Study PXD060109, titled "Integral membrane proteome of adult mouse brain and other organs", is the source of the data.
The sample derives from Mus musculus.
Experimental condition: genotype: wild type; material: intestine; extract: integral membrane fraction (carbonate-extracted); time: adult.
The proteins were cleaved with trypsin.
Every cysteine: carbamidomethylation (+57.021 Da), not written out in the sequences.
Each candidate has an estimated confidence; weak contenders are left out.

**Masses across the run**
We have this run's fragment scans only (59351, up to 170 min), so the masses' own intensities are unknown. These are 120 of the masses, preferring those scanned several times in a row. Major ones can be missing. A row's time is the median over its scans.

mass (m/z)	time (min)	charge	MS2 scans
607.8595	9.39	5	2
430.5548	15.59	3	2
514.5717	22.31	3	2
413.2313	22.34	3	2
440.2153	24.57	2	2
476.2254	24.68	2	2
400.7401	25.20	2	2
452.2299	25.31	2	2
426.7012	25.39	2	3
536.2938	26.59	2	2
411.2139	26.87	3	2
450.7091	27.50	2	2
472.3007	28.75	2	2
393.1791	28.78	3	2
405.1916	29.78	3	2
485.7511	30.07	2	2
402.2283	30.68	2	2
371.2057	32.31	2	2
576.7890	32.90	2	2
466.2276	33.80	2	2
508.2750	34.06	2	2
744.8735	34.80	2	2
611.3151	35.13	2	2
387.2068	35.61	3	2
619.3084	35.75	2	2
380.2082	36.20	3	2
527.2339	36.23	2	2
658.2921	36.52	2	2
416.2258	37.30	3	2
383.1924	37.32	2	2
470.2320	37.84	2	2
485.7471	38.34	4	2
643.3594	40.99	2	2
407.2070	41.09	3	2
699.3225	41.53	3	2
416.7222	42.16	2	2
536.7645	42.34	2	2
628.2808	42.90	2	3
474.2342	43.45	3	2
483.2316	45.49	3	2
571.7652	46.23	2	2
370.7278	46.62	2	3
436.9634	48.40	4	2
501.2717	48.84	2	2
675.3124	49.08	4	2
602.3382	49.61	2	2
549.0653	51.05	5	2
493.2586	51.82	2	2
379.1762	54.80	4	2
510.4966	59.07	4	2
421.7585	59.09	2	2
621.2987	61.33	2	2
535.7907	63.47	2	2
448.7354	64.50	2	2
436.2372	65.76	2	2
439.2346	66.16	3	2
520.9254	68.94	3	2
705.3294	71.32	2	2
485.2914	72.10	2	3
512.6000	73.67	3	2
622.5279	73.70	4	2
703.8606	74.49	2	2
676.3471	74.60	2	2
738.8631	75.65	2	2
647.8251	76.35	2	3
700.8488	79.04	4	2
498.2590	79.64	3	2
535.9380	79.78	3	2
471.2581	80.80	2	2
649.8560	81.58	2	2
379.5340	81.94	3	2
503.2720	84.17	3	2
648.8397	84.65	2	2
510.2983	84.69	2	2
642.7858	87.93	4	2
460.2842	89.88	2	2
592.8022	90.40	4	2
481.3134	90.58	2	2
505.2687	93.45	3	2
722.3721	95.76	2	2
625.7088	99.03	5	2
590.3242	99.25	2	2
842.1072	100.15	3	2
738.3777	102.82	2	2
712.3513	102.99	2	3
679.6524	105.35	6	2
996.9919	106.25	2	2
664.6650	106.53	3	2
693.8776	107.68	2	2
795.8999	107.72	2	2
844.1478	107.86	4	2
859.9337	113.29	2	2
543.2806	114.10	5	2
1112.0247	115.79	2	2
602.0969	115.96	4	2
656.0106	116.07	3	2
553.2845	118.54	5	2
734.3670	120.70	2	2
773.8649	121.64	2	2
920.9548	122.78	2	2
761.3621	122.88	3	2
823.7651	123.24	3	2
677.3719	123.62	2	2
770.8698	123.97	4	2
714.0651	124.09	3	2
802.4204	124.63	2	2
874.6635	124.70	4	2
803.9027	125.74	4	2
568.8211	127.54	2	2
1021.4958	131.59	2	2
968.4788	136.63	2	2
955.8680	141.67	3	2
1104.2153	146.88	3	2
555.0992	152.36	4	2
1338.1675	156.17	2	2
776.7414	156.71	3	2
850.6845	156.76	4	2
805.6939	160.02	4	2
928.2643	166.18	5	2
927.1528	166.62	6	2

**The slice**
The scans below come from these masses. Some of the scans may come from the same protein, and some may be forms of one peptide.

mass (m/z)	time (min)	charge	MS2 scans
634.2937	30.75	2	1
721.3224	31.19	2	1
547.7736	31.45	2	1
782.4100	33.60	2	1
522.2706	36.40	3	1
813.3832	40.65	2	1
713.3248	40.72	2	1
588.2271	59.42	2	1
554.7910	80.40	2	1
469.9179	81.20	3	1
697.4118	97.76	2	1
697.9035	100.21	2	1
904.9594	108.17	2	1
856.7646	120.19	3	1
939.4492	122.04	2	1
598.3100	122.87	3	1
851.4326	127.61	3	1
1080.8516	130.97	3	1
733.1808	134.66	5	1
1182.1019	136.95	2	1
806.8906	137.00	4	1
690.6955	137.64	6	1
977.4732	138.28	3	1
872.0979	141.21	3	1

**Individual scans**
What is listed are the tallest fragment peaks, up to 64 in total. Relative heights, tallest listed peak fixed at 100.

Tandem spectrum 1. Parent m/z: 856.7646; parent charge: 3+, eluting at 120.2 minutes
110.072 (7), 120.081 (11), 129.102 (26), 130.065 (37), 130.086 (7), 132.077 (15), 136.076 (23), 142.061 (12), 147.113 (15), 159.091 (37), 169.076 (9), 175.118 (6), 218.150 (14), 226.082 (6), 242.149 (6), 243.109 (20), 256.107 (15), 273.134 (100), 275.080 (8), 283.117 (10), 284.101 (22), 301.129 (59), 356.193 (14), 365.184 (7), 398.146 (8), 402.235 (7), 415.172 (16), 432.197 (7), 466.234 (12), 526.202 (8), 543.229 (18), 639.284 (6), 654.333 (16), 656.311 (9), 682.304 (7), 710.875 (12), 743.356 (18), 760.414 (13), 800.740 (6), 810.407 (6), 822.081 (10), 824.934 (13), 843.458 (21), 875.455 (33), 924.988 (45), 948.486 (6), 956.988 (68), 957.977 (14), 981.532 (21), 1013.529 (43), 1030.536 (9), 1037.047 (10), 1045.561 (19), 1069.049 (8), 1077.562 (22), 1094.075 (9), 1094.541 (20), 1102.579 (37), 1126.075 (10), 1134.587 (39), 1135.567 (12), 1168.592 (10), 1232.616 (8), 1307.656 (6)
Suggested sequence: NWNQLYTEVLGRPTTLSETM[Oxidation]AK
Match probability: 99%
Fragment assignments:
273.134	a2
956.988	y17++
301.129	b2
924.988	y17-CH4SO++
1013.529	y18++
1134.587	y20++
1102.579	y20-CH4SO++
159.091	immonium W
875.455	y16++
129.102	y1-H2O
136.076	immonium Y
1077.562	y19++
284.101	b2-NH3
981.532	y18-CH4SO++
843.458	y16-CH4SO++
243.109	int. NQ
1094.541	y10
1045.561	y19-CH4SO++
543.229	b4
415.172	b3
654.333	y12++
147.113	y1
356.193	int. NQL
218.150	y2
760.414	y14++
824.934	y15++
710.875	y13++
466.234	y4
1126.075	y20-NH3++
283.117	b2-H2O
1030.536	y10-CH4SO
656.311	b5
526.202	b4-NH3
1232.616	y11-H2O
398.146	b3-NH3
1069.049	y19-NH3++
682.304	y6
130.086	y1-NH3
402.235	y4-CH4SO
365.184	y3
948.486	y17-NH3++
1307.656	y12
639.284	b5-NH3
242.149	int. QL

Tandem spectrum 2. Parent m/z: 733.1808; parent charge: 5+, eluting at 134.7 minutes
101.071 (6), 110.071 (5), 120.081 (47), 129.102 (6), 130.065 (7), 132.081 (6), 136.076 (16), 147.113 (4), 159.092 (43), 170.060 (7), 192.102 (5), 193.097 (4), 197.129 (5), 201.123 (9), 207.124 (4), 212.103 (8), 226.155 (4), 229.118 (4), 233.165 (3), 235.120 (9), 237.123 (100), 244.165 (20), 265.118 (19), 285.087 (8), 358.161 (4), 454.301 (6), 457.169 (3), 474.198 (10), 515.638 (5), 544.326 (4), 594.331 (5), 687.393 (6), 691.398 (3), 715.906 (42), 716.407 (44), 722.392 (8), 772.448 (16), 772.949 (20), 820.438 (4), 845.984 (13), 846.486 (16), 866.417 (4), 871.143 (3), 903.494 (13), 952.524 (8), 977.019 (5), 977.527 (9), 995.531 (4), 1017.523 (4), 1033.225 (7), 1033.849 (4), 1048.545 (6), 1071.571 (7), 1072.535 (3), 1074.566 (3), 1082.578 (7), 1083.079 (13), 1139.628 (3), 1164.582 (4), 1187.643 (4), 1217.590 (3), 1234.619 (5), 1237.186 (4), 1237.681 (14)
Suggested sequence: TYWDLEFPHPVLPNFDFIGGLHCRPAKPLPK
Match probability: 90%
Fragment assignments:
237.123	a2
120.081	immonium F
716.407	y13++ 13C
159.092	immonium W
715.906	y13++
244.165	y2
772.949	y14++ 13C
265.118	b2
772.448	y14++
846.486	y15++ 13C
136.076	immonium Y
903.494	y16++
1083.079	y19++ 13C
845.984	y15++
474.198	int. PNFD
235.120	int. PH
201.123	int. DL-CO
212.103	int. PN
1082.578	y19++
454.301	y4
129.102	y1-H2O
687.393	y12++
197.129	int. PV
110.071	immonium H
358.161	int. DLE
226.155	y2-H2O
1237.186	y22++
229.118	int. DL
147.113	y1
207.124	int. PH-CO
544.326	int. PHPVL

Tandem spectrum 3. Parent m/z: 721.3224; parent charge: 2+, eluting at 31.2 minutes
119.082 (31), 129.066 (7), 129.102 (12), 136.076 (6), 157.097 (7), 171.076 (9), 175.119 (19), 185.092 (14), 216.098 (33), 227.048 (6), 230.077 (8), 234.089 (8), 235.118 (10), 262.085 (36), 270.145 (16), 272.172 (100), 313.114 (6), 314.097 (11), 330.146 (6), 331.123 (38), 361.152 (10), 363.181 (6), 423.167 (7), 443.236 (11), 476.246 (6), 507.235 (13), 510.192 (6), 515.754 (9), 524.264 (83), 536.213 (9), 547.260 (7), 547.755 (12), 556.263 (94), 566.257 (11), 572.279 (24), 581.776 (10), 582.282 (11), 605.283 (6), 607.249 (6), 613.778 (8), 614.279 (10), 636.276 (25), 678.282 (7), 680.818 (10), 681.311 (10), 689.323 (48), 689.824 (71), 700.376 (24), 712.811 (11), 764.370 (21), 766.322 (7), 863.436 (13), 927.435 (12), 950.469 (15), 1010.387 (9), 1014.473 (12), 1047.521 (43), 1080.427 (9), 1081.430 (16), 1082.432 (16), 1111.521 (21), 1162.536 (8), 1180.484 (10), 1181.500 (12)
Suggested sequence: TNDPSYKENAM[Oxidation]R
Match probability: 99%
Fragment assignments:
556.263	y9++
524.264	y9-CH4SO++
689.824	precursor-CH4SO++ 13C
689.323	precursor-CH4SO++
1047.521	y9-CH4SO
331.123	b3
216.098	b2
636.276	y5
572.279	y5-CH4SO
700.376	y6-CH4SO
1111.521	y9
764.370	y6
175.119	y1
950.469	y8-CH4SO
863.436	y7-CH4SO
507.235	y4
1014.473	y8
927.435	y7
547.755	y9-NH3++
712.811	precursor-NH3++
314.097	b3-NH3
582.282	y10-CH4SO++ 13C
443.236	y4-CH4SO
614.279	y10++ 13C
581.776	y10-CH4SO++
613.778	y10++
547.260	y9-H2O++
136.076	immonium Y
313.114	b3-H2O

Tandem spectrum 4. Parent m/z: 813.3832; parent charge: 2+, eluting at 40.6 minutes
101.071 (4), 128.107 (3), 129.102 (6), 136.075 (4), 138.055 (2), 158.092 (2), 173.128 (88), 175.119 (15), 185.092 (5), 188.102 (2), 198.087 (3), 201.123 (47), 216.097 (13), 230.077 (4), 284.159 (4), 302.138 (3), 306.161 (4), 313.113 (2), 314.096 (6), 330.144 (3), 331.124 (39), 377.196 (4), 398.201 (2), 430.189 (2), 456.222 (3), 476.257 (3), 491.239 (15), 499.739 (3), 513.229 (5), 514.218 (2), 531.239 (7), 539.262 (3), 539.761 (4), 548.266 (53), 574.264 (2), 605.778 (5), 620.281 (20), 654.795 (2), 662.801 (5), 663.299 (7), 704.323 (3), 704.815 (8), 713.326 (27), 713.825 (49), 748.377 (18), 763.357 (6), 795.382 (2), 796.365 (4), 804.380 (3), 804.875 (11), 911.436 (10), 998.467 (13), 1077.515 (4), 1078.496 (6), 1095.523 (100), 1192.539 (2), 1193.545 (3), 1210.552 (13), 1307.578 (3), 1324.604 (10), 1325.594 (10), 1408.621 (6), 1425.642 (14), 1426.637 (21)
Suggested sequence: TVTNDPSYKENAMR
Match probability: 99%
Fragment assignments:
1095.523	y9
173.128	a2
548.266	y9++
201.123	b2
331.124	int. TND
713.326	y12++
1426.637	y12 13C
620.281	y5
748.377	y6
491.239	y4
175.119	y1
1425.642	y12
998.467	y8
216.097	int. TN
1210.552	y10
804.875	precursor-NH3++
1324.604	y11
911.436	y7
704.815	y12-NH3++
663.299	y11++ 13C
531.239	b5
1078.496	y9-NH3
1408.621	y12-NH3
513.229	b5-H2O
662.801	y11++
185.092	int. PS
605.778	y10++
1077.515	y9-H2O
230.077	int. ND
136.075	immonium Y
377.196	y3
539.761	y9-H2O++ 13C
284.159	b3-H2O
306.161	y2
539.262	y9-H2O++
499.739	y8++
704.323	y12-H2O++
804.380	precursor-H2O++
1307.578	y11-NH3
456.222	y7++
1193.545	y10-H2O 13C
198.087	int. TN-H2O
430.189	int. VTND
188.102	int. TN-CO
158.092	y1-NH3
398.201	b4-H2O
313.113	int. TND-H2O
514.218	b5-NH3
1192.539	y10-H2O

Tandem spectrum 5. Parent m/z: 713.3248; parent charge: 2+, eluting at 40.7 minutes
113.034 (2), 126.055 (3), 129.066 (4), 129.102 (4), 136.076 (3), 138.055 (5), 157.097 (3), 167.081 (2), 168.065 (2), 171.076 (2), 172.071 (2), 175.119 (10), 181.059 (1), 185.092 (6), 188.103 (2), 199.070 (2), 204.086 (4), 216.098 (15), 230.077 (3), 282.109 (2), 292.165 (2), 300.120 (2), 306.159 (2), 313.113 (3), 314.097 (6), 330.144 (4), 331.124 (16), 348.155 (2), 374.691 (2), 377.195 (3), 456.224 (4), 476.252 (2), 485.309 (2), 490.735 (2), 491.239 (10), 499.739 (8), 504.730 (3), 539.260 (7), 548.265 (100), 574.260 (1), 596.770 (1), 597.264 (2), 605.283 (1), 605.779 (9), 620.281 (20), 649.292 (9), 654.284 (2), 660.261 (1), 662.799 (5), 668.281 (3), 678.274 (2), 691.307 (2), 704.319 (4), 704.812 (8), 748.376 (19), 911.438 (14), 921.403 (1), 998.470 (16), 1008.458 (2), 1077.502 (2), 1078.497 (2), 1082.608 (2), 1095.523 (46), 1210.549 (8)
Compared with scan 3, the neutral mass is about 16.00 Da lighter. Recurring here: scan 3's b2, b3 and y1. Moved by the same mass: that scan's y4 to 491.239, y5 to 620.281, y6 to 748.376, y7 to 911.438, y8 to 998.470.
Suggested sequence: TNDPSYKENAMR
Match probability: 99%
Fragment assignments:
548.265	y9++
1095.523	y9
620.281	y5
748.376	y6
331.124	b3
998.470	y8
216.098	b2
911.438	y7
175.119	y1
491.239	y4
605.779	y10++
499.739	y8++
1210.549	y10
704.812	precursor-NH3++
539.260	y9-H2O++
185.092	int. PS
314.097	b3-NH3
662.799	y11++
704.319	precursor-H2O++
456.224	y7++
330.144	int. PSY-H2O
230.077	int. ND
377.195	y3
136.076	immonium Y
313.113	b3-H2O
157.097	int. PS-CO
306.159	y2
1078.497	y9-NH3
199.070	b2-NH3
476.252	int. PSYK
292.165	int. YK
654.284	y11-NH3++
374.691	y6++
282.109	int. DPS-H2O
348.155	int. PSY
167.081	int. PS-H2O
188.103	a2
300.120	int. DPS
678.274	b6
490.735	y8-H2O++
597.264	y10-NH3++
596.770	y10-H2O++
660.261	b6-H2O

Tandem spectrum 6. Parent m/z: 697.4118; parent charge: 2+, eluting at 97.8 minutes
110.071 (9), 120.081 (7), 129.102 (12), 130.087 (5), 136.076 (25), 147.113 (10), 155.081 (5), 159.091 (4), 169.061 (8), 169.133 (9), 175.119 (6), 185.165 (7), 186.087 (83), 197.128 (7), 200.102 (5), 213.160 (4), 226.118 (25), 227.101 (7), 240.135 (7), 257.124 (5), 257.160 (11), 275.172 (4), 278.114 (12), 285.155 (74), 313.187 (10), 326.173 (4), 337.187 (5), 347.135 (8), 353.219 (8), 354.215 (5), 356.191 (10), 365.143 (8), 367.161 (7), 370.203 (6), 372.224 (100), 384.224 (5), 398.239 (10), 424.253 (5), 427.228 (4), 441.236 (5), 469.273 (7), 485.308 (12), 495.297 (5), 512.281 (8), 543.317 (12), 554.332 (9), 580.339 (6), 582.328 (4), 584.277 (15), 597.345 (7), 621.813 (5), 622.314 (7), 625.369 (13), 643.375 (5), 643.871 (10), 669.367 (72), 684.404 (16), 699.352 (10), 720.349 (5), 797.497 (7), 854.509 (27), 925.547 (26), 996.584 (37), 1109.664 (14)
Suggested sequence: ANVIAAGLAQIPQK
Match probability: 99%
Fragment assignments:
372.224	y3
186.087	b2
285.155	b3
996.584	y10
854.509	y8
925.547	y9
226.118	int. PQ
684.404	y6
1109.664	y11
485.308	y4
129.102	y1-H2O
257.160	a3
147.113	y1
313.187	int. LAQ
398.239	b4
169.061	b2-NH3
185.165	int. VI-CO
469.273	b5
130.087	y1-NH3
354.215	y3-H2O
200.102	int. AQ
213.160	int. VI
275.172	y2

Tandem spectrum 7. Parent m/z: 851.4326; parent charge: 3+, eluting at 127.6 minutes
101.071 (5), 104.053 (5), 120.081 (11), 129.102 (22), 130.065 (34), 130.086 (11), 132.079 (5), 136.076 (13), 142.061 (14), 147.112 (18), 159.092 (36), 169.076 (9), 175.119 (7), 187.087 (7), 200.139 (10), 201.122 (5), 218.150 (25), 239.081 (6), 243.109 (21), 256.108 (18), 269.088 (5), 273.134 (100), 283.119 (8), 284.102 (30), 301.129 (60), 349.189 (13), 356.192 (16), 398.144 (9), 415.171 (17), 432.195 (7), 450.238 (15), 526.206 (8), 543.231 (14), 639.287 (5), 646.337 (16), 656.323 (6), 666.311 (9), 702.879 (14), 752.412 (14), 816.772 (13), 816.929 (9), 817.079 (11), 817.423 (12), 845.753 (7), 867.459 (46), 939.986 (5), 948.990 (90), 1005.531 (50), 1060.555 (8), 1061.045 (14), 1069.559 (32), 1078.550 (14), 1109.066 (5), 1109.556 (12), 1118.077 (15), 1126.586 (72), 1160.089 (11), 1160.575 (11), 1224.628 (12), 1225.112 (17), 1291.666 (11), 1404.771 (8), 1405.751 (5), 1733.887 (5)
Relative to scan 1, this peptide measures about 16.00 Da lighter. Recurring here: that scan's b2, b3, b4, y1 and y2. Shifted by that mass: scan 1's y3 to 349.189, y4 to 450.238, y6 to 666.311, y10 to 1078.550, y12 to 1291.666.
Suggested sequence: NWNQLYTEVLGRPTTLSETMAK
Match probability: 99%
Fragment assignments:
273.134	a2
948.990	y17++
1126.586	y20++
301.129	b2
1005.531	y18++
867.459	y16++
159.092	immonium W
1069.559	y19++
284.102	b2-NH3
218.150	y2
129.102	y1-H2O
243.109	int. NQ
147.112	y1
415.171	b3
356.192	int. NQL
646.337	y12++
1118.077	y20-NH3++
450.238	y4
1061.045	y19-NH3++
702.879	y13++
752.412	y14++
543.231	b4
1078.550	y10
136.076	immonium Y
349.189	y3
817.423	y15++ 13C
1291.666	y12
130.086	y1-NH3
200.139	y2-H2O
816.929	y15++
398.144	b3-NH3
666.311	y6
526.206	b4-NH3
283.119	b2-H2O
845.753	precursor-NH3+++
939.986	y17-H2O++
639.287	b5-NH3
101.071	immonium Q
104.053	immonium M
201.122	y2-NH3

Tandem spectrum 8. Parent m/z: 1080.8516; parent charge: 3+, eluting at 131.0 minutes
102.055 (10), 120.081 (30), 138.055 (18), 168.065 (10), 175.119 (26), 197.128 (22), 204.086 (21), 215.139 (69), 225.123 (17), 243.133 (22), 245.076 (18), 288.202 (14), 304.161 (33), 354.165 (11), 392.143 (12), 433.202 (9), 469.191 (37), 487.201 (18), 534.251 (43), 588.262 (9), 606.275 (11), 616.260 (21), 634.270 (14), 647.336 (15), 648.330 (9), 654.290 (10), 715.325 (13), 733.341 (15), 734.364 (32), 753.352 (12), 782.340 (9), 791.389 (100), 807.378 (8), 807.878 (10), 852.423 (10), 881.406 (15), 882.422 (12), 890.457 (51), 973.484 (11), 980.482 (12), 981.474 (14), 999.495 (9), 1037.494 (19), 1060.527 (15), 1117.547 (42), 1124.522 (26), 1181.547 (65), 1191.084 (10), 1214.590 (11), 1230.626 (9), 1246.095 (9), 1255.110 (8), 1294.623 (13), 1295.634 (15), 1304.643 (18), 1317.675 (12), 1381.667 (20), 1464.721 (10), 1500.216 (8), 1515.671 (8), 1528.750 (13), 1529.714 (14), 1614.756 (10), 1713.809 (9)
Suggested sequence: EIEDFVQSSGEHGVVVFSLGSM[Oxidation]VGSITEER
Match probability: 99%
Fragment assignments:
791.389	y7
215.139	a2
1181.547	y11
890.457	y8
534.251	y4
1117.547	y11-CH4SO
469.191	b4-H2O
304.161	y2
734.364	y6
120.081	immonium F
175.119	y1
1124.522	y10
243.133	b2
616.260	b5-H2O
1381.667	y13
1037.494	y9
487.201	b4
245.076	int. ED
225.123	b2-H2O
1060.527	y10-CH4SO
733.341	b6
1295.634	y25-NH3++
647.336	y5
634.270	b5
1294.623	y12
715.325	b6-H2O
392.143	int. EDF
354.165	b3-H2O
606.275	a5
102.055	a1
807.878	b15++ 13C
1246.095	y24-NH3++
1230.626	y12-CH4SO
433.202	y3
807.378	b15++

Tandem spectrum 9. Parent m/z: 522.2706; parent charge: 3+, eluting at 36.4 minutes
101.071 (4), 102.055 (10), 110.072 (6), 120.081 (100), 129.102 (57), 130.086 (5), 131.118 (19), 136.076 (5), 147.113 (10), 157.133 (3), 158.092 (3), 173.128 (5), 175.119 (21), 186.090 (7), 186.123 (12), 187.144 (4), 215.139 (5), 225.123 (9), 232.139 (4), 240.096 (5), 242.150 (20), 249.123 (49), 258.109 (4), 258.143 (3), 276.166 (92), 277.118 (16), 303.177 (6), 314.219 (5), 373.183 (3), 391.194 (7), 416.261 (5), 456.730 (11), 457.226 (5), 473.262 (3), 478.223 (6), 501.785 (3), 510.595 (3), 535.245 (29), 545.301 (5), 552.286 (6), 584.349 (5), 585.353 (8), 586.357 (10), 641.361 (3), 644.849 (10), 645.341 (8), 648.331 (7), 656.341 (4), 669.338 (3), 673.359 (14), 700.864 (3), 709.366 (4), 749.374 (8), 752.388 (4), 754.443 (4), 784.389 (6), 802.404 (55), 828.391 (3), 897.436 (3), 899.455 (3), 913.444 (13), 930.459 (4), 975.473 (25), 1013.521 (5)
Suggested sequence: FEGKKPETLGSN[Deamidated]TR
Match probability: 99%
Fragment assignments:
120.081	immonium F
276.166	y2
249.123	a2
535.245	y5
975.473	y9
175.119	y1
277.118	b2
186.123	int. GK
644.849	y12++
102.055	immonium E
749.374	y7
391.194	y3
648.331	y6
552.286	y10++
478.223	y4
215.139	int. TL
314.219	int. GKK
1013.521	b9-NH3
709.366	y13++
187.144	int. TL-CO
258.143	int. LGS
373.183	y3-H2O
899.455	b8-H2O
158.092	y1-NH3

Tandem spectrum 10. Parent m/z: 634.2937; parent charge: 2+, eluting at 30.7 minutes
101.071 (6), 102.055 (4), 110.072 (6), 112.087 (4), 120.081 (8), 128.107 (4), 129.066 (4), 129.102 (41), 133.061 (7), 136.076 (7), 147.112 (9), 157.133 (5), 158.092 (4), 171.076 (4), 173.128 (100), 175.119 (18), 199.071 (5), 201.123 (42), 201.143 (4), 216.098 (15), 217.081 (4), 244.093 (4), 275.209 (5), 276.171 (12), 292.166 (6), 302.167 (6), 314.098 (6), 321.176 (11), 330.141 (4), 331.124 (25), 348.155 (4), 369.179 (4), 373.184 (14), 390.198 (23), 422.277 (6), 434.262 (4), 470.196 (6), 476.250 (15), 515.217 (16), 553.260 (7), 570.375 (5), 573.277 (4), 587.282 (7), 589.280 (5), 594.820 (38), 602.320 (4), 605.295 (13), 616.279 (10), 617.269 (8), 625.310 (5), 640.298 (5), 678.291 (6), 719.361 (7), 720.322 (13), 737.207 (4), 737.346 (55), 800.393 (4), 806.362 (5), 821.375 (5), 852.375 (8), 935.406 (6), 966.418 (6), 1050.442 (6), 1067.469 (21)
Compared with scan 4, the neutral mass is about 358.18 Da lighter. Shared peaks include scan 4's b2. Moved by the same mass: that scan's y4 to 133.061 (y1 here), y6 to 390.198 (y3 here), y7 to 553.260 (y4 here), y8 to 640.298 (y5 here), y9 to 737.346 (y6 here).
Suggested sequence: TVTNDPSYKEN
Match probability: 99%
Fragment assignments:
173.128	a2
737.346	y6
201.123	b2
331.124	int. TND
390.198	y3
1067.469	y9
216.098	int. TN
476.250	int. PSYK
605.295	int. PSYKE
720.322	y6-NH3
852.375	y7
133.061	y1
553.260	y4
136.076	immonium Y
292.166	int. YK
1050.442	y9-NH3
302.167	b3
966.418	y8
640.298	y5
244.093	y2-H2O
369.179	y6++
348.155	int. PSY
102.055	immonium E

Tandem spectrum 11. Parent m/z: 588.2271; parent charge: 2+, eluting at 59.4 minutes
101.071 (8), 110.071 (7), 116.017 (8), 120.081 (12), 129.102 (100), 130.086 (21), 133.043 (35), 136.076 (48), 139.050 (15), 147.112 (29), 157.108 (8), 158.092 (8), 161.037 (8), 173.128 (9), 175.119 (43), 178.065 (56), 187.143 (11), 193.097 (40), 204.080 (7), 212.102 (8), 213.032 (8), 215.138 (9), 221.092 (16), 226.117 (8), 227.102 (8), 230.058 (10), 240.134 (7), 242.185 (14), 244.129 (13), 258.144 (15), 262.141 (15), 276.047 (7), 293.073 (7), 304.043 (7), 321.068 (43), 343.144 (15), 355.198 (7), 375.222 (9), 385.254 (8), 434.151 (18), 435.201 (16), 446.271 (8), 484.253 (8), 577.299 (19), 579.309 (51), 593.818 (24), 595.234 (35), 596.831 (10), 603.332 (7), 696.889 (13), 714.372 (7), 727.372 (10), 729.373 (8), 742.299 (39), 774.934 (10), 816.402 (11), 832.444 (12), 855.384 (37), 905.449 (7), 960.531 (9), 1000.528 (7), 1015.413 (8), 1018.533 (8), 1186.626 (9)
Suggested sequence: CCLFCCQK
Match probability: 99%
Fragment assignments:
129.102	y1-H2O
321.068	b2
742.299	y5
855.384	y6
595.234	y4
133.043	a1
147.112	y1
130.086	y1-NH3
434.151	b3
435.201	y3
258.144	y2-NH3
120.081	immonium F
1015.413	y7
101.071	immonium Q
293.073	a2
Looks chimeric with: GYLKDPEKTQEVLDK (3+), giving b2 221.092, y2 262.141, y3 375.222, b5 577.299, y5 603.332, y7 832.444, y8 960.531, y10 1186.626

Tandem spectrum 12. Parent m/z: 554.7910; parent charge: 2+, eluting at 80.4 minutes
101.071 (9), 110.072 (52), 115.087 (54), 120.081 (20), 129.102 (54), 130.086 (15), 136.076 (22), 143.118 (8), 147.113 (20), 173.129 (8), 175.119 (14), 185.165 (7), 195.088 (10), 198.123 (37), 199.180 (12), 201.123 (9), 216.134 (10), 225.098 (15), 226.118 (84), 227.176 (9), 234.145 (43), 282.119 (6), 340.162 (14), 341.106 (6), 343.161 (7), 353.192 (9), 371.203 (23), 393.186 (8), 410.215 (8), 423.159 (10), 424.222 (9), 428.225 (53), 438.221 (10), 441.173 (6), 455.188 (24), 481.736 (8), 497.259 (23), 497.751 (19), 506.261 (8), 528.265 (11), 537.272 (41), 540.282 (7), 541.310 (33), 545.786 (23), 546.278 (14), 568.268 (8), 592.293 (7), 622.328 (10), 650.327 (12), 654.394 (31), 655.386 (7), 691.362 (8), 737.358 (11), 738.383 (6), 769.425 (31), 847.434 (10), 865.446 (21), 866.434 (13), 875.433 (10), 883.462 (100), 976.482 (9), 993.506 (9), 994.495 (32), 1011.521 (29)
Suggested sequence: PQNDLLGHSK
Match probability: 99%
Fragment assignments:
883.462	y8
226.118	b2
129.102	y1-H2O
428.225	y4
110.072	immonium H
234.145	y2
198.123	a2
541.310	y5
994.495	y9-NH3
654.394	y6
769.425	y7
1011.521	y9
455.188	b4
497.259	y9-H2O++
371.203	y3
545.786	precursor-H2O++
865.446	y8-H2O
147.113	y1
497.751	y9-NH3++
130.086	y1-NH3
225.098	int. HS
546.278	precursor-NH3++
340.162	b3
866.434	y8-NH3
199.180	int. LL-CO
438.221	b8++
216.134	y2-H2O
875.433	b8
195.088	int. GH
227.176	int. LL
993.506	y9-H2O
353.192	y3-H2O
101.071	immonium Q
568.268	b5
410.215	y4-H2O
481.736	b9++
506.261	y9++
343.161	int. NDL
282.119	int. GHS
738.383	b7

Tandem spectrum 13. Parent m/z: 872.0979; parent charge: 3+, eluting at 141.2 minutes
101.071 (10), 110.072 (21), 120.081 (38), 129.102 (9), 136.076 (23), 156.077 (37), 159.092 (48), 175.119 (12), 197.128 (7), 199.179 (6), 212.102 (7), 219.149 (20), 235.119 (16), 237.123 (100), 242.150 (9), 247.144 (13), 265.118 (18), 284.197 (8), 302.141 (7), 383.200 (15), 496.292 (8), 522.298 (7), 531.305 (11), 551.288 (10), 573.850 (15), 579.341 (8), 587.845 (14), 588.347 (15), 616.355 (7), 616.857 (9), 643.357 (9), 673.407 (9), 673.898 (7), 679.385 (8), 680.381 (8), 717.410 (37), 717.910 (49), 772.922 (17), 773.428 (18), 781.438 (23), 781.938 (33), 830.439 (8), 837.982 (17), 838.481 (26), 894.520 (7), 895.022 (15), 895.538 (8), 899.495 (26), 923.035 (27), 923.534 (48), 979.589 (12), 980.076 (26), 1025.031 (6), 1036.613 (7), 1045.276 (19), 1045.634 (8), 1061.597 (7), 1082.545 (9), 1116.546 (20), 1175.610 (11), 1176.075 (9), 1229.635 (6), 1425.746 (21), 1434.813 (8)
Suggested sequence: TYWDLEFPHPVLPNFDFIGGLH
Match probability: 99%
Fragment assignments:
237.123	a2
159.092	immonium W
120.081	immonium F
156.077	y1
136.076	immonium Y
1425.746	y13
110.072	immonium H
1116.546	y10
265.118	b2
383.200	y4
643.357	y6
1082.545	y19++
496.292	y5
830.439	y15++
1229.635	y11
1025.031	y18++

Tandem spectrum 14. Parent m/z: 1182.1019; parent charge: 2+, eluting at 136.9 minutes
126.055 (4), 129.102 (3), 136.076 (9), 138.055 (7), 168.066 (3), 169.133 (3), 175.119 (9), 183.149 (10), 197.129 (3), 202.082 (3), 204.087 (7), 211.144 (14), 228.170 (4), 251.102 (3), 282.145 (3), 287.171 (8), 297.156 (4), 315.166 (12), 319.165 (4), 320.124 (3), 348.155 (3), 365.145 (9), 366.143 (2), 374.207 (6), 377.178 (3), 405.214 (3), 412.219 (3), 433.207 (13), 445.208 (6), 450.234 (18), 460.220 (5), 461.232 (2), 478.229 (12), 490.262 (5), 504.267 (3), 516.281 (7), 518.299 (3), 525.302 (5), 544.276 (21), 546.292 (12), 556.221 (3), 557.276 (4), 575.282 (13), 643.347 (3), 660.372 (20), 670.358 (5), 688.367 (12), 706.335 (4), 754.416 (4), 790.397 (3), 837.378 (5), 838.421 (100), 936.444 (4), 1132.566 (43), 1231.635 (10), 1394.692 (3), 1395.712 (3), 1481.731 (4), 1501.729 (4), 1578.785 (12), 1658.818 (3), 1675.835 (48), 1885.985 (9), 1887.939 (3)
Suggested sequence: YSGGLPLPPSYVPVVMSELSDR
Match probability: 99%
Fragment assignments:
838.421	y15++
1675.835	y15
1132.566	b11
544.276	int. PPSYV
660.372	a7
450.234	a5
211.144	int. LP
575.282	b6
315.166	int. SGGL
688.367	b7
1578.785	y14
478.229	b5
1231.635	b12
183.149	int. LP-CO
1885.985	y17
365.145	b4
136.076	immonium Y
175.119	y1
445.208	int. PPSY
837.378	y7
460.220	b5-H2O
670.358	b7-H2O
490.262	y4
1481.731	y13
557.276	b6-H2O
936.444	y8
706.335	y6
348.155	int. PSY
1394.692	y12
1658.818	y15-NH3
202.082	int. SGG
377.178	y3
251.102	b2
197.129	int. VP
282.145	int. PPS
643.347	int. PSYVPV
169.133	int. VP-CO

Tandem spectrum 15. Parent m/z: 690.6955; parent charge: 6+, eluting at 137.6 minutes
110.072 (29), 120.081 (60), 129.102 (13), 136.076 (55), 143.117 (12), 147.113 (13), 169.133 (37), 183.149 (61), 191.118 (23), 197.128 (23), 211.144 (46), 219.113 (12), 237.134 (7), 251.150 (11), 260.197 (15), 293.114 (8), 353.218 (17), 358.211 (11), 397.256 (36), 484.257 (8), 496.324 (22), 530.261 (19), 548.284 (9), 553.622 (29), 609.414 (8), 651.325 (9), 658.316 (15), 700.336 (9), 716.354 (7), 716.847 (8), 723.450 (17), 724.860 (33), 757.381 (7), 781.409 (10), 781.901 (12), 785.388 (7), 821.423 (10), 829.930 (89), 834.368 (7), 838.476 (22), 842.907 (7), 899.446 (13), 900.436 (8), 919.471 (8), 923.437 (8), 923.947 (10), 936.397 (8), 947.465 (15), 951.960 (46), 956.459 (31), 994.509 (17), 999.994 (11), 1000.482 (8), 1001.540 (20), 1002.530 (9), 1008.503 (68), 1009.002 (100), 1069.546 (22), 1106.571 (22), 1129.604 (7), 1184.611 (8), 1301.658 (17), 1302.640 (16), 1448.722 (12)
Suggested sequence: AFITHGGTNGIYEAIYHGIPVVGIPLFGDQYDNIVHLK
Match probability: 99%
Fragment assignments:
1009.002	b19++ 13C
829.930	y14++
1008.503	b19++
183.149	int. IP-CO
120.081	immonium F
136.076	immonium Y
951.960	b18++
211.144	int. IP
169.133	int. PV-CO
397.256	y3
724.860	y12++
956.459	b10
110.072	immonium H
553.622	y14+++
191.118	a2
197.128	int. PV
838.476	y7
496.324	y4
1106.571	b21++
1069.546	b11
1001.540	y8
530.261	int. PLFGD
353.218	int. PVVG
723.450	y6
1301.658	y11
260.197	y2
658.316	int. PLFGDQ
899.446	b9
129.102	y1-H2O
147.113	y1
1448.722	y12
219.113	b2
251.150	int. HL
999.994	b19-NH3++
358.211	int. PLF
781.409	y13++
923.947	b17++ 13C
821.423	y14-NH3++
651.325	y11++
1184.611	b23++
293.114	int. YE
923.437	b17++
716.847	b14++
609.414	y5
716.354	y12-NH3++
785.388	b8
1129.604	y9
237.134	int. VH

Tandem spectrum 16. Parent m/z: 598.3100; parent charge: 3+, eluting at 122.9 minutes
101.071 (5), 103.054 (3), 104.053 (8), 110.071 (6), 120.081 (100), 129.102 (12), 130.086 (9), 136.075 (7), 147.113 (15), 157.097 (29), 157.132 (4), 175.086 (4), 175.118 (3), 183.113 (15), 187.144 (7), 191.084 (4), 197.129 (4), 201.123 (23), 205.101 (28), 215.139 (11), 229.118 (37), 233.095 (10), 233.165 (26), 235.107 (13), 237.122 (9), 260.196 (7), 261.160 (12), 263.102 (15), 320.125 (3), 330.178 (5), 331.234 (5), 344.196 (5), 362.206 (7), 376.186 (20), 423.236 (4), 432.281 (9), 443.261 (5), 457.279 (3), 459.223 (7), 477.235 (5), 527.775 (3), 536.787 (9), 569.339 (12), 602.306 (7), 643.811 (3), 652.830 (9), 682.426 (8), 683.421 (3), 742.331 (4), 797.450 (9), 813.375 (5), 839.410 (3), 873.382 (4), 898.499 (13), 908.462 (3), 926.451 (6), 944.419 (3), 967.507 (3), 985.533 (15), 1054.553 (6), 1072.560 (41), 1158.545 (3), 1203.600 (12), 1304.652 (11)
Suggested sequence: LDFLTMSSTDLHTALK
Match probability: 99%
Fragment assignments:
120.081	immonium F
1072.560	y10
229.118	b2
205.101	int. TM-CO
233.165	int. FL-CO
201.123	a2
376.186	b3
147.113	y1
263.102	int. DF
985.533	y9
235.107	int. DF-CO
898.499	y8
129.102	y1-H2O
261.160	int. FL
1203.600	y11
569.339	y5
1304.652	y12
215.139	int. LT
233.095	int. TM
432.281	y4
536.787	y10++
652.830	y12++
797.450	y7
130.086	y1-NH3
104.053	immonium M
682.426	y6
187.144	int. LT-CO
260.196	y2
362.206	int. FLT
602.306	y11++
110.071	immonium H
1054.553	y10-H2O
344.196	int. FLT-H2O
331.234	y3
477.235	int. DFLT
423.236	int. LHTA
197.129	int. LT-H2O
320.125	int. TMS
527.775	y10-H2O++

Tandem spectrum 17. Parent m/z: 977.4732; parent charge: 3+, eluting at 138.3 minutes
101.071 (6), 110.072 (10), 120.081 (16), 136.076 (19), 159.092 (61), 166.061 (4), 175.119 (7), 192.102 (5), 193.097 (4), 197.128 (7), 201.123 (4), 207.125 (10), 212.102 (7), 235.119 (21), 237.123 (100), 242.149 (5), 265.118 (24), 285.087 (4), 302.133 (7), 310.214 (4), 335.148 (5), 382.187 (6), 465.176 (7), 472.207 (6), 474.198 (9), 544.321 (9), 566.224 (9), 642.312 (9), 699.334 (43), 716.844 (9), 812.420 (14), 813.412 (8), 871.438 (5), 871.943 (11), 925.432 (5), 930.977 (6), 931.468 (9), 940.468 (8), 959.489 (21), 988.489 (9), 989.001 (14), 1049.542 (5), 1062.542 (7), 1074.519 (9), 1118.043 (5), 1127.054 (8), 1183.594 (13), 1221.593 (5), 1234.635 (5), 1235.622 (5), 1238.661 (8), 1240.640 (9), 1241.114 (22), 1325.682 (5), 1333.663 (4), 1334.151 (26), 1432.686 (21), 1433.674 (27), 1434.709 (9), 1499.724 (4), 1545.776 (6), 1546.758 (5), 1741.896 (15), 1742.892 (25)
Relative to scan 13, this peptide measures about 316.13 Da heavier. Shared peaks include that scan's b2. Moved by the same mass: scan 13's y1 to 472.207 (y3 here), y4 to 699.334 (y6 here), y5 to 812.420 (y7 here), y6 to 959.489 (y8 here), y10 to 1432.686 (y12 here).
Suggested sequence: TYWDLEFPHPVLPNFDFIGGLHCR
Match probability: 99%
Fragment assignments:
237.123	a2
159.092	immonium W
699.334	y6
1742.892	y15 13C
265.118	b2
959.489	y8
1432.686	y12
235.119	int. PH
136.076	immonium Y
120.081	immonium F
1741.896	y15
812.420	y7
110.072	immonium H
207.125	int. PH-CO
1074.519	y9
716.844	y12++
931.468	y16-NH3++
988.489	y17++
566.224	b4
544.321	int. PHPVL
642.312	y5
474.198	int. PNFD
212.102	int. PN
175.119	y1
465.176	int. YWD
197.128	int. PV
472.207	y3
930.977	y16-H2O++
382.187	int. FPH
1545.776	y13
1118.043	y19-NH3++
871.438	y15++
335.148	y2
1221.593	y10
1333.663	y22++
310.214	int. PVL

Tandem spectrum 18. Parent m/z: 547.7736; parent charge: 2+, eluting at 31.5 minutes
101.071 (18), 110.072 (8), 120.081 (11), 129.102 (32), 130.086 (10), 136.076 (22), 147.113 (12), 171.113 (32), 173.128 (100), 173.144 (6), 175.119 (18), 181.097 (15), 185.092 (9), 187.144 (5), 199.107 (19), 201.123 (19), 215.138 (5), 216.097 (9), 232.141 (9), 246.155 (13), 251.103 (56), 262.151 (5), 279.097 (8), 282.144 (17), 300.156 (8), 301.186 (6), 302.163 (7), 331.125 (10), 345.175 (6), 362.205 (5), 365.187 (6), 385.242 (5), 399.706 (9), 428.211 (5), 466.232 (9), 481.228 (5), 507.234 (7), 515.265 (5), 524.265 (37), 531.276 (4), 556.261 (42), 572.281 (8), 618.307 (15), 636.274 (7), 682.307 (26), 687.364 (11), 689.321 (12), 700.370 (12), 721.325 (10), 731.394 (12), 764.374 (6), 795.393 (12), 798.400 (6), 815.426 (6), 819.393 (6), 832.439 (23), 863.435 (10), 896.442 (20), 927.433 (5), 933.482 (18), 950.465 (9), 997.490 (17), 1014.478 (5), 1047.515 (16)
Against scan 1, the neutral mass is about 1473.74 Da lighter. Shared peaks include scan 1's y1, y3, y4 and y6.
Suggested sequence: PTTLSETM[Oxidation]AK
Match probability: 99%
Fragment assignments:
171.113	a2
129.102	y1-H2O
682.307	y6
832.439	y8-CH4SO
896.442	y8
199.107	b2
201.123	y2-NH3
282.144	b3-H2O
997.490	y9
618.307	y6-CH4SO
181.097	b2-H2O
147.113	y1
795.393	y7
731.394	y7-CH4SO
130.086	y1-NH3
466.232	y4
300.156	b3
365.187	y3
301.186	y3-CH4SO
531.276	y5-CH4SO

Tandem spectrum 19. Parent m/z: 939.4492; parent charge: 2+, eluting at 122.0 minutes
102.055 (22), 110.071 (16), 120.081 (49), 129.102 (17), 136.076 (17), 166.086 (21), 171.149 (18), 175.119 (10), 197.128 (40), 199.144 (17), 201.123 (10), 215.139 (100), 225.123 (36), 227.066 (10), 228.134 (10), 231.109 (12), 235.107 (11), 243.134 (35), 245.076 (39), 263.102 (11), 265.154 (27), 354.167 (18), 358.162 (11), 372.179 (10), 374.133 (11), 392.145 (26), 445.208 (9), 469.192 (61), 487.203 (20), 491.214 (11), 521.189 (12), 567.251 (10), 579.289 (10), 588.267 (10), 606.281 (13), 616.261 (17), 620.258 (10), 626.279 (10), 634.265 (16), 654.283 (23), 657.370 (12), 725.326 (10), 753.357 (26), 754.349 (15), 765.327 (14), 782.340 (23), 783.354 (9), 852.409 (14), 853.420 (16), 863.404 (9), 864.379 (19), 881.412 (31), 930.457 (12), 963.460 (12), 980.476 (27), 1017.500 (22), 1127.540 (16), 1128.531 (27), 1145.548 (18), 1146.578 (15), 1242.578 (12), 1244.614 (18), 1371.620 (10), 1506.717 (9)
Compared with scan 8, this peptide measures about 1362.65 Da lighter. Shared peaks include that scan's b2, b4 and b5.
Suggested sequence: EIEDFVQSSGEHGVVVF
Match probability: 99%
Fragment assignments:
215.139	a2
469.192	b4-H2O
120.081	immonium F
245.076	int. ED
225.123	b2-H2O
243.134	b2
1128.531	y11-NH3
265.154	y2
392.145	int. EDF
1017.500	y10
102.055	a1
166.086	y1
487.203	b4
1244.614	y12
171.149	int. VV-CO
354.167	b3-H2O
1145.548	y11
199.144	int. VV
616.261	b5-H2O
1127.540	y11-H2O
110.071	immonium H
634.265	b5
930.457	y9
657.370	y6
374.133	int. EDF-H2O
358.162	int. IED
263.102	int. DF
491.214	int. EDFV
235.107	int. DF-CO
372.179	b3
227.066	int. ED-H2O
228.134	int. VQ
1506.717	y14

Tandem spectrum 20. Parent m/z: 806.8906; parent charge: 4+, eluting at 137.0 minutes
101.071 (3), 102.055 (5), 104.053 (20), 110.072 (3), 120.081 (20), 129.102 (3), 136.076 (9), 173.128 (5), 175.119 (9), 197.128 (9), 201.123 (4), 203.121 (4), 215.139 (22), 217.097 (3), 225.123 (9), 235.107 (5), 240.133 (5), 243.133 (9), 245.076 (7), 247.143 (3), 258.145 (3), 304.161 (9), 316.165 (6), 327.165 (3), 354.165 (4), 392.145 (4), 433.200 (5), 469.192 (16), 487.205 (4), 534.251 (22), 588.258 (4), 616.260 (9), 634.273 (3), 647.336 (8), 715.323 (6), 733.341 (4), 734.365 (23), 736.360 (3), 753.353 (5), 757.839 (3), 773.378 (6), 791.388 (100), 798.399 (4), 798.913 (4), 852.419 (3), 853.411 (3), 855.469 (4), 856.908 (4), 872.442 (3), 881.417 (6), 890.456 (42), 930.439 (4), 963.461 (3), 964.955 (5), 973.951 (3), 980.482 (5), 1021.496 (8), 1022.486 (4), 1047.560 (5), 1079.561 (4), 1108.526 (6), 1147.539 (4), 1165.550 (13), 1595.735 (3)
Against scan 8, this peptide measures about 16.00 Da lighter. Shared peaks include that scan's y1, y2, y3, y4, y5, y6, y7 and y8. Moved by the same mass: scan 8's y9 to 1021.496, y10 to 1108.526, y11 to 1165.550.
Suggested sequence: EIEDFVQSSGEHGVVVFSLGSMVGSITEER
Match probability: 99%
Fragment assignments:
791.388	y7
890.456	y8
734.365	y6
215.139	a2
534.251	y4
120.081	immonium F
104.053	immonium M
469.192	b4-H2O
1165.550	y11
175.119	y1
304.161	y2
243.133	b2
616.260	b5-H2O
225.123	b2-H2O
647.336	y5
1021.496	y9
245.076	int. ED
715.323	b6-H2O
1108.526	y10
773.378	y7-H2O
433.200	y3
964.955	b18-H2O++
240.133	int. SLG-H2O
235.107	int. FS
173.128	int. SL-CO
102.055	a1
733.341	b6
354.165	b3-H2O
930.439	b17++
201.123	int. SL
1147.539	y11-H2O
856.908	b16++
487.205	b4
392.145	int. EDF
247.143	int. FV
872.442	y8-H2O
110.072	immonium H
634.273	b5
1595.735	b15-H2O
757.839	b14++
101.071	immonium Q
258.145	int. SLG
217.097	int. FS-H2O
973.951	b18++

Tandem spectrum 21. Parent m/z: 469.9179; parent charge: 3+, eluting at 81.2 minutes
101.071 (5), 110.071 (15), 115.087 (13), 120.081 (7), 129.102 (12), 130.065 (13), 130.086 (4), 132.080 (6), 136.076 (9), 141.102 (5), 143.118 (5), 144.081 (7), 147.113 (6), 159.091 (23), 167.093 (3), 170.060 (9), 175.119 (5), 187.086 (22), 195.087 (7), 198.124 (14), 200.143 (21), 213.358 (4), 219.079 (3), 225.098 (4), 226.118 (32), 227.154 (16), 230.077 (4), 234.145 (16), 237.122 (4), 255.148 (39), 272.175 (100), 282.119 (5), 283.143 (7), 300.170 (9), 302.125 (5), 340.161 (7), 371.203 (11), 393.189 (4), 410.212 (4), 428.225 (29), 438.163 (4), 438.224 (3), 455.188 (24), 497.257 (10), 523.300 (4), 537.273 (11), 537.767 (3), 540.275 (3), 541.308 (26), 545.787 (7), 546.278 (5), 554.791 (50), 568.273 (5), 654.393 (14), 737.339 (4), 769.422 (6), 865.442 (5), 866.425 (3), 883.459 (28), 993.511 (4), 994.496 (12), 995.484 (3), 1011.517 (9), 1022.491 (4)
Against scan 12, the neutral mass is about 299.16 Da heavier. Shared peaks include scan 12's y2, y3, y4, y5, y6, y7, y8 and y9.
Suggested sequence: WIPQNDLLGHSK
Match probability: 99%
Fragment assignments:
272.175	a2
554.791	y10++
226.118	int. PQ
428.225	y4
883.459	y8
541.308	y5
455.188	int. PQND
159.091	immonium W
234.145	y2
110.071	immonium H
198.124	int. PQ-CO
654.393	y6
129.102	y1-H2O
994.496	y9-NH3
371.203	y3
497.257	y9-H2O++
1011.517	y9
300.170	b2
545.787	y10-H2O++
195.087	int. GH
340.161	int. PQN
147.113	y1
769.422	y7
568.273	int. PQNDL
101.071	immonium Q
282.119	int. GHS
546.278	y10-NH3++
410.212	y4-H2O
225.098	int. HS
130.086	y1-NH3
523.300	y5-H2O
993.511	y9-H2O
230.077	int. ND
167.093	int. GH-CO

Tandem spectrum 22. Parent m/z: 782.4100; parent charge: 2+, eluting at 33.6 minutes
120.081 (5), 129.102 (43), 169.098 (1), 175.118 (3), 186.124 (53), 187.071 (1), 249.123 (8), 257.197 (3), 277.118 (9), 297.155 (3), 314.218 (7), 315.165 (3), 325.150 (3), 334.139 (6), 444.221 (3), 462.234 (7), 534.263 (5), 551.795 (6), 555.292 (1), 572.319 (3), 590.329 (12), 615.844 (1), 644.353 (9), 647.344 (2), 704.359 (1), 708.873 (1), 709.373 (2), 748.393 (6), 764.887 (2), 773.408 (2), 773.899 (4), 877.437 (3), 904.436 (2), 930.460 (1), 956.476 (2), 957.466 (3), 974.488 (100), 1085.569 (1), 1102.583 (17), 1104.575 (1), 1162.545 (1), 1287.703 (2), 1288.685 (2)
Compared with scan 9, this peptide measures about 0.98 Da lighter. The peaks in common include that scan's b2 and y1. Shifted by that mass, divided by the ion's charge: that scan's y5 to 534.263, y6 to 647.344, y7 to 748.393, y9 to 974.488, y10++ to 551.795.
Suggested sequence: FEGKKPETLGSNTR
Match probability: 99%
Fragment assignments:
974.488	y9
186.124	int. GK
1102.583	y10
590.329	b5
644.353	y12++
277.118	b2
249.123	a2
314.218	int. GKK
462.234	b4
748.393	y7
551.795	y10++
334.139	b3
120.081	immonium F
534.263	y5
773.899	precursor-NH3++
315.165	int. EGK
444.221	b4-H2O
572.319	b5-H2O
297.155	int. EGK-H2O
257.197	int. KK
877.437	y8
175.118	y1
957.466	y9-NH3
647.344	y6
1287.703	y12
956.476	y9-H2O
709.373	y13++ 13C
773.408	precursor-H2O++
187.071	int. EG
615.844	y11++
708.873	y13++

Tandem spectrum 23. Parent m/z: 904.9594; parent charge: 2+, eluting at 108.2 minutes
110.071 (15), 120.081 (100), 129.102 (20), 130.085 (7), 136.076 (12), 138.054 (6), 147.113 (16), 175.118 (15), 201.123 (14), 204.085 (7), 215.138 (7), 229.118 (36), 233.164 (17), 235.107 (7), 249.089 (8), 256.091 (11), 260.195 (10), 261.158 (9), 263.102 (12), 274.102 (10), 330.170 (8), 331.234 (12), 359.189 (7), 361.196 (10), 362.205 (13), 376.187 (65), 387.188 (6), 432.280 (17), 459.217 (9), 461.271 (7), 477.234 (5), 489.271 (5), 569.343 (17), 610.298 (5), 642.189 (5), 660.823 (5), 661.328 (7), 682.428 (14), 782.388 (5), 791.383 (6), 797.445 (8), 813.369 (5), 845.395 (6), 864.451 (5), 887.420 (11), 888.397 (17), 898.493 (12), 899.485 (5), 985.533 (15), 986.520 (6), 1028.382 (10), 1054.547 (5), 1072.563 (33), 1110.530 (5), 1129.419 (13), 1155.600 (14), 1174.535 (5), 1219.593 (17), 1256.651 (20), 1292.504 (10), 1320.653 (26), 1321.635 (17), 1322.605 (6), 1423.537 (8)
Compared with scan 16, this peptide measures about 16.00 Da heavier. Shared peaks include that scan's y3, y4, y5, y6, y7, y8, y9 and y10. Moved by the same mass, divided by the ion's charge: that scan's y11 to 1219.593, y11++ to 610.298, y12 to 1320.653, y12++ to 660.823.
Suggested sequence: LDFLTM[Oxidation]SSTDLHTALK
Match probability: 99%
Fragment assignments:
120.081	immonium F
376.187	b3
229.118	b2
1072.563	y10
1320.653	y12
129.102	y1-H2O
1256.651	y12-CH4SO
432.280	y4
233.164	int. FL-CO
1219.593	y11
569.343	y5
147.113	y1
985.533	y9
110.071	immonium H
682.428	y6
201.123	a2
1155.600	y11-CH4SO
362.205	int. FLT
331.234	y3
263.102	int. DF
898.493	y8
260.195	y2
261.158	int. FL
249.089	int. TM[Oxidation]
797.445	y7
215.138	int. LT
130.085	y1-NH3
661.328	y12++ 13C
235.107	int. DF-CO
489.271	b4
1054.547	y10-H2O
610.298	y11++
477.234	int. DFLT
660.823	y12++
782.388	y14-NH3++

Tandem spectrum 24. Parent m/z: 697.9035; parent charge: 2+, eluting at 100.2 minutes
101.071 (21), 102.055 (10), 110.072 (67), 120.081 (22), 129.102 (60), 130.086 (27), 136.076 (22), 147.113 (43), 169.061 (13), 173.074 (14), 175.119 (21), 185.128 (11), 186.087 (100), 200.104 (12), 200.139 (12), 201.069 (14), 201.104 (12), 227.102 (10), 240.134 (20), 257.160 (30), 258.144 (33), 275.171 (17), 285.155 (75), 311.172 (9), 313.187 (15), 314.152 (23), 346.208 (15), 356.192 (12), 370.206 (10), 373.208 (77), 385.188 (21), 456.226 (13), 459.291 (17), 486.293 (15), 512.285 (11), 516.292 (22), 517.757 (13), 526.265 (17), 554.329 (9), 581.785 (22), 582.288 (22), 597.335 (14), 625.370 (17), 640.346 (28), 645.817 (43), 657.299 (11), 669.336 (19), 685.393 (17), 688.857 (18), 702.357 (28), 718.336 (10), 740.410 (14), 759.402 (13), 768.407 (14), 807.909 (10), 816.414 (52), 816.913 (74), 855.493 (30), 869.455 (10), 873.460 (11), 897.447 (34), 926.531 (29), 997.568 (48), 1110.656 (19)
Relative to scan 6, the neutral mass is about 0.98 Da heavier. Shared peaks include that scan's b2, b3 and y1. Moved by the same mass: that scan's y3 to 373.208, y4 to 486.293, y6 to 685.393, y8 to 855.493, y9 to 926.531.
Suggested sequence: ANVIAAGLAQIPQ[Deamidated]K
Match probability: 70%
Fragment assignments:
186.087	b2
373.208	y3
285.155	b3
129.102	y1-H2O
997.568	y10
147.113	y1
258.144	y2-H2O
257.160	a3
855.493	y8
926.531	y9
130.086	y1-NH3
101.071	immonium Q
1110.656	y11
685.393	y6
486.293	y4
313.187	int. LAQ
597.335	b7
169.061	b2-NH3
200.104	int. AAG
370.206	int. GLAQ

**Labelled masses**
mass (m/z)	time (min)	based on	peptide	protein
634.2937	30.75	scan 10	TVTNDPSYKEN	Ugt2b34
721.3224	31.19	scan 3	TNDPSYKENAM[Oxidation]R	Ugt2b34
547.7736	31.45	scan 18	PTTLSETM[Oxidation]AK	Ugt2b34
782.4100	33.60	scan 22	FEGKKPETLGSNTR	Ugt2b34
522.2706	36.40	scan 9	FEGKKPETLGSN[Deamidated]TR	Ugt2b34
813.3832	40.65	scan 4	TVTNDPSYKENAMR	Ugt2b34
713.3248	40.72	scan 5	TNDPSYKENAMR	Ugt2b34
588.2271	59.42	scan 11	CCLFCCQK	Ugt2b34
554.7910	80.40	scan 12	PQNDLLGHSK	Ugt2b34
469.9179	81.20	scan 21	WIPQNDLLGHSK	Ugt2b34
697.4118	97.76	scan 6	ANVIAAGLAQIPQK	Ugt2b34
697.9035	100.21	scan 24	ANVIAAGLAQIPQ[Deamidated]K (uncertain)	Ugt2b34, if the peptide is right
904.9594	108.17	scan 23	LDFLTM[Oxidation]SSTDLHTALK	Ugt2b34
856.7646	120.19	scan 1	NWNQLYTEVLGRPTTLSETM[Oxidation]AK	Ugt2b34
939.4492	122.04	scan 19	EIEDFVQSSGEHGVVVF	Ugt2b34
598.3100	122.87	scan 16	LDFLTMSSTDLHTALK	Ugt2b34
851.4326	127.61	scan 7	NWNQLYTEVLGRPTTLSETMAK	Ugt2b34
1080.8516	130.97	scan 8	EIEDFVQSSGEHGVVVFSLGSM[Oxidation]VGSITEER	Ugt2b34
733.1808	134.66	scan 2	TYWDLEFPHPVLPNFDFIGGLHCRPAKPLPK	Ugt2b34
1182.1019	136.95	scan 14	YSGGLPLPPSYVPVVMSELSDR	Ugt2b34
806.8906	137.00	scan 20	EIEDFVQSSGEHGVVVFSLGSMVGSITEER	Ugt2b34
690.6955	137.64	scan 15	AFITHGGTNGIYEAIYHGIPVVGIPLFGDQYDNIVHLK	Ugt2b34
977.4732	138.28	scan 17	TYWDLEFPHPVLPNFDFIGGLHCR	Ugt2b34
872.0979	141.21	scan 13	TYWDLEFPHPVLPNFDFIGGLH	Ugt2b34

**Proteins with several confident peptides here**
- Scans 1, 2, 3, 4, 5, 6, 7, 8, 9, 10, 11, 12, 13, 14, 15, 16, 17, 18, 19, 20, 21, 22 and 23: 18 peptides of UDP-glucuronosyltransferase (Ugt2b34, Q8K154). These scans cover residues 186-207, 234-255, 263-337, 342-355, 359-370, 373-410, 418-447 and 514-521 of its 532 residues. Scan 24 may belong here too.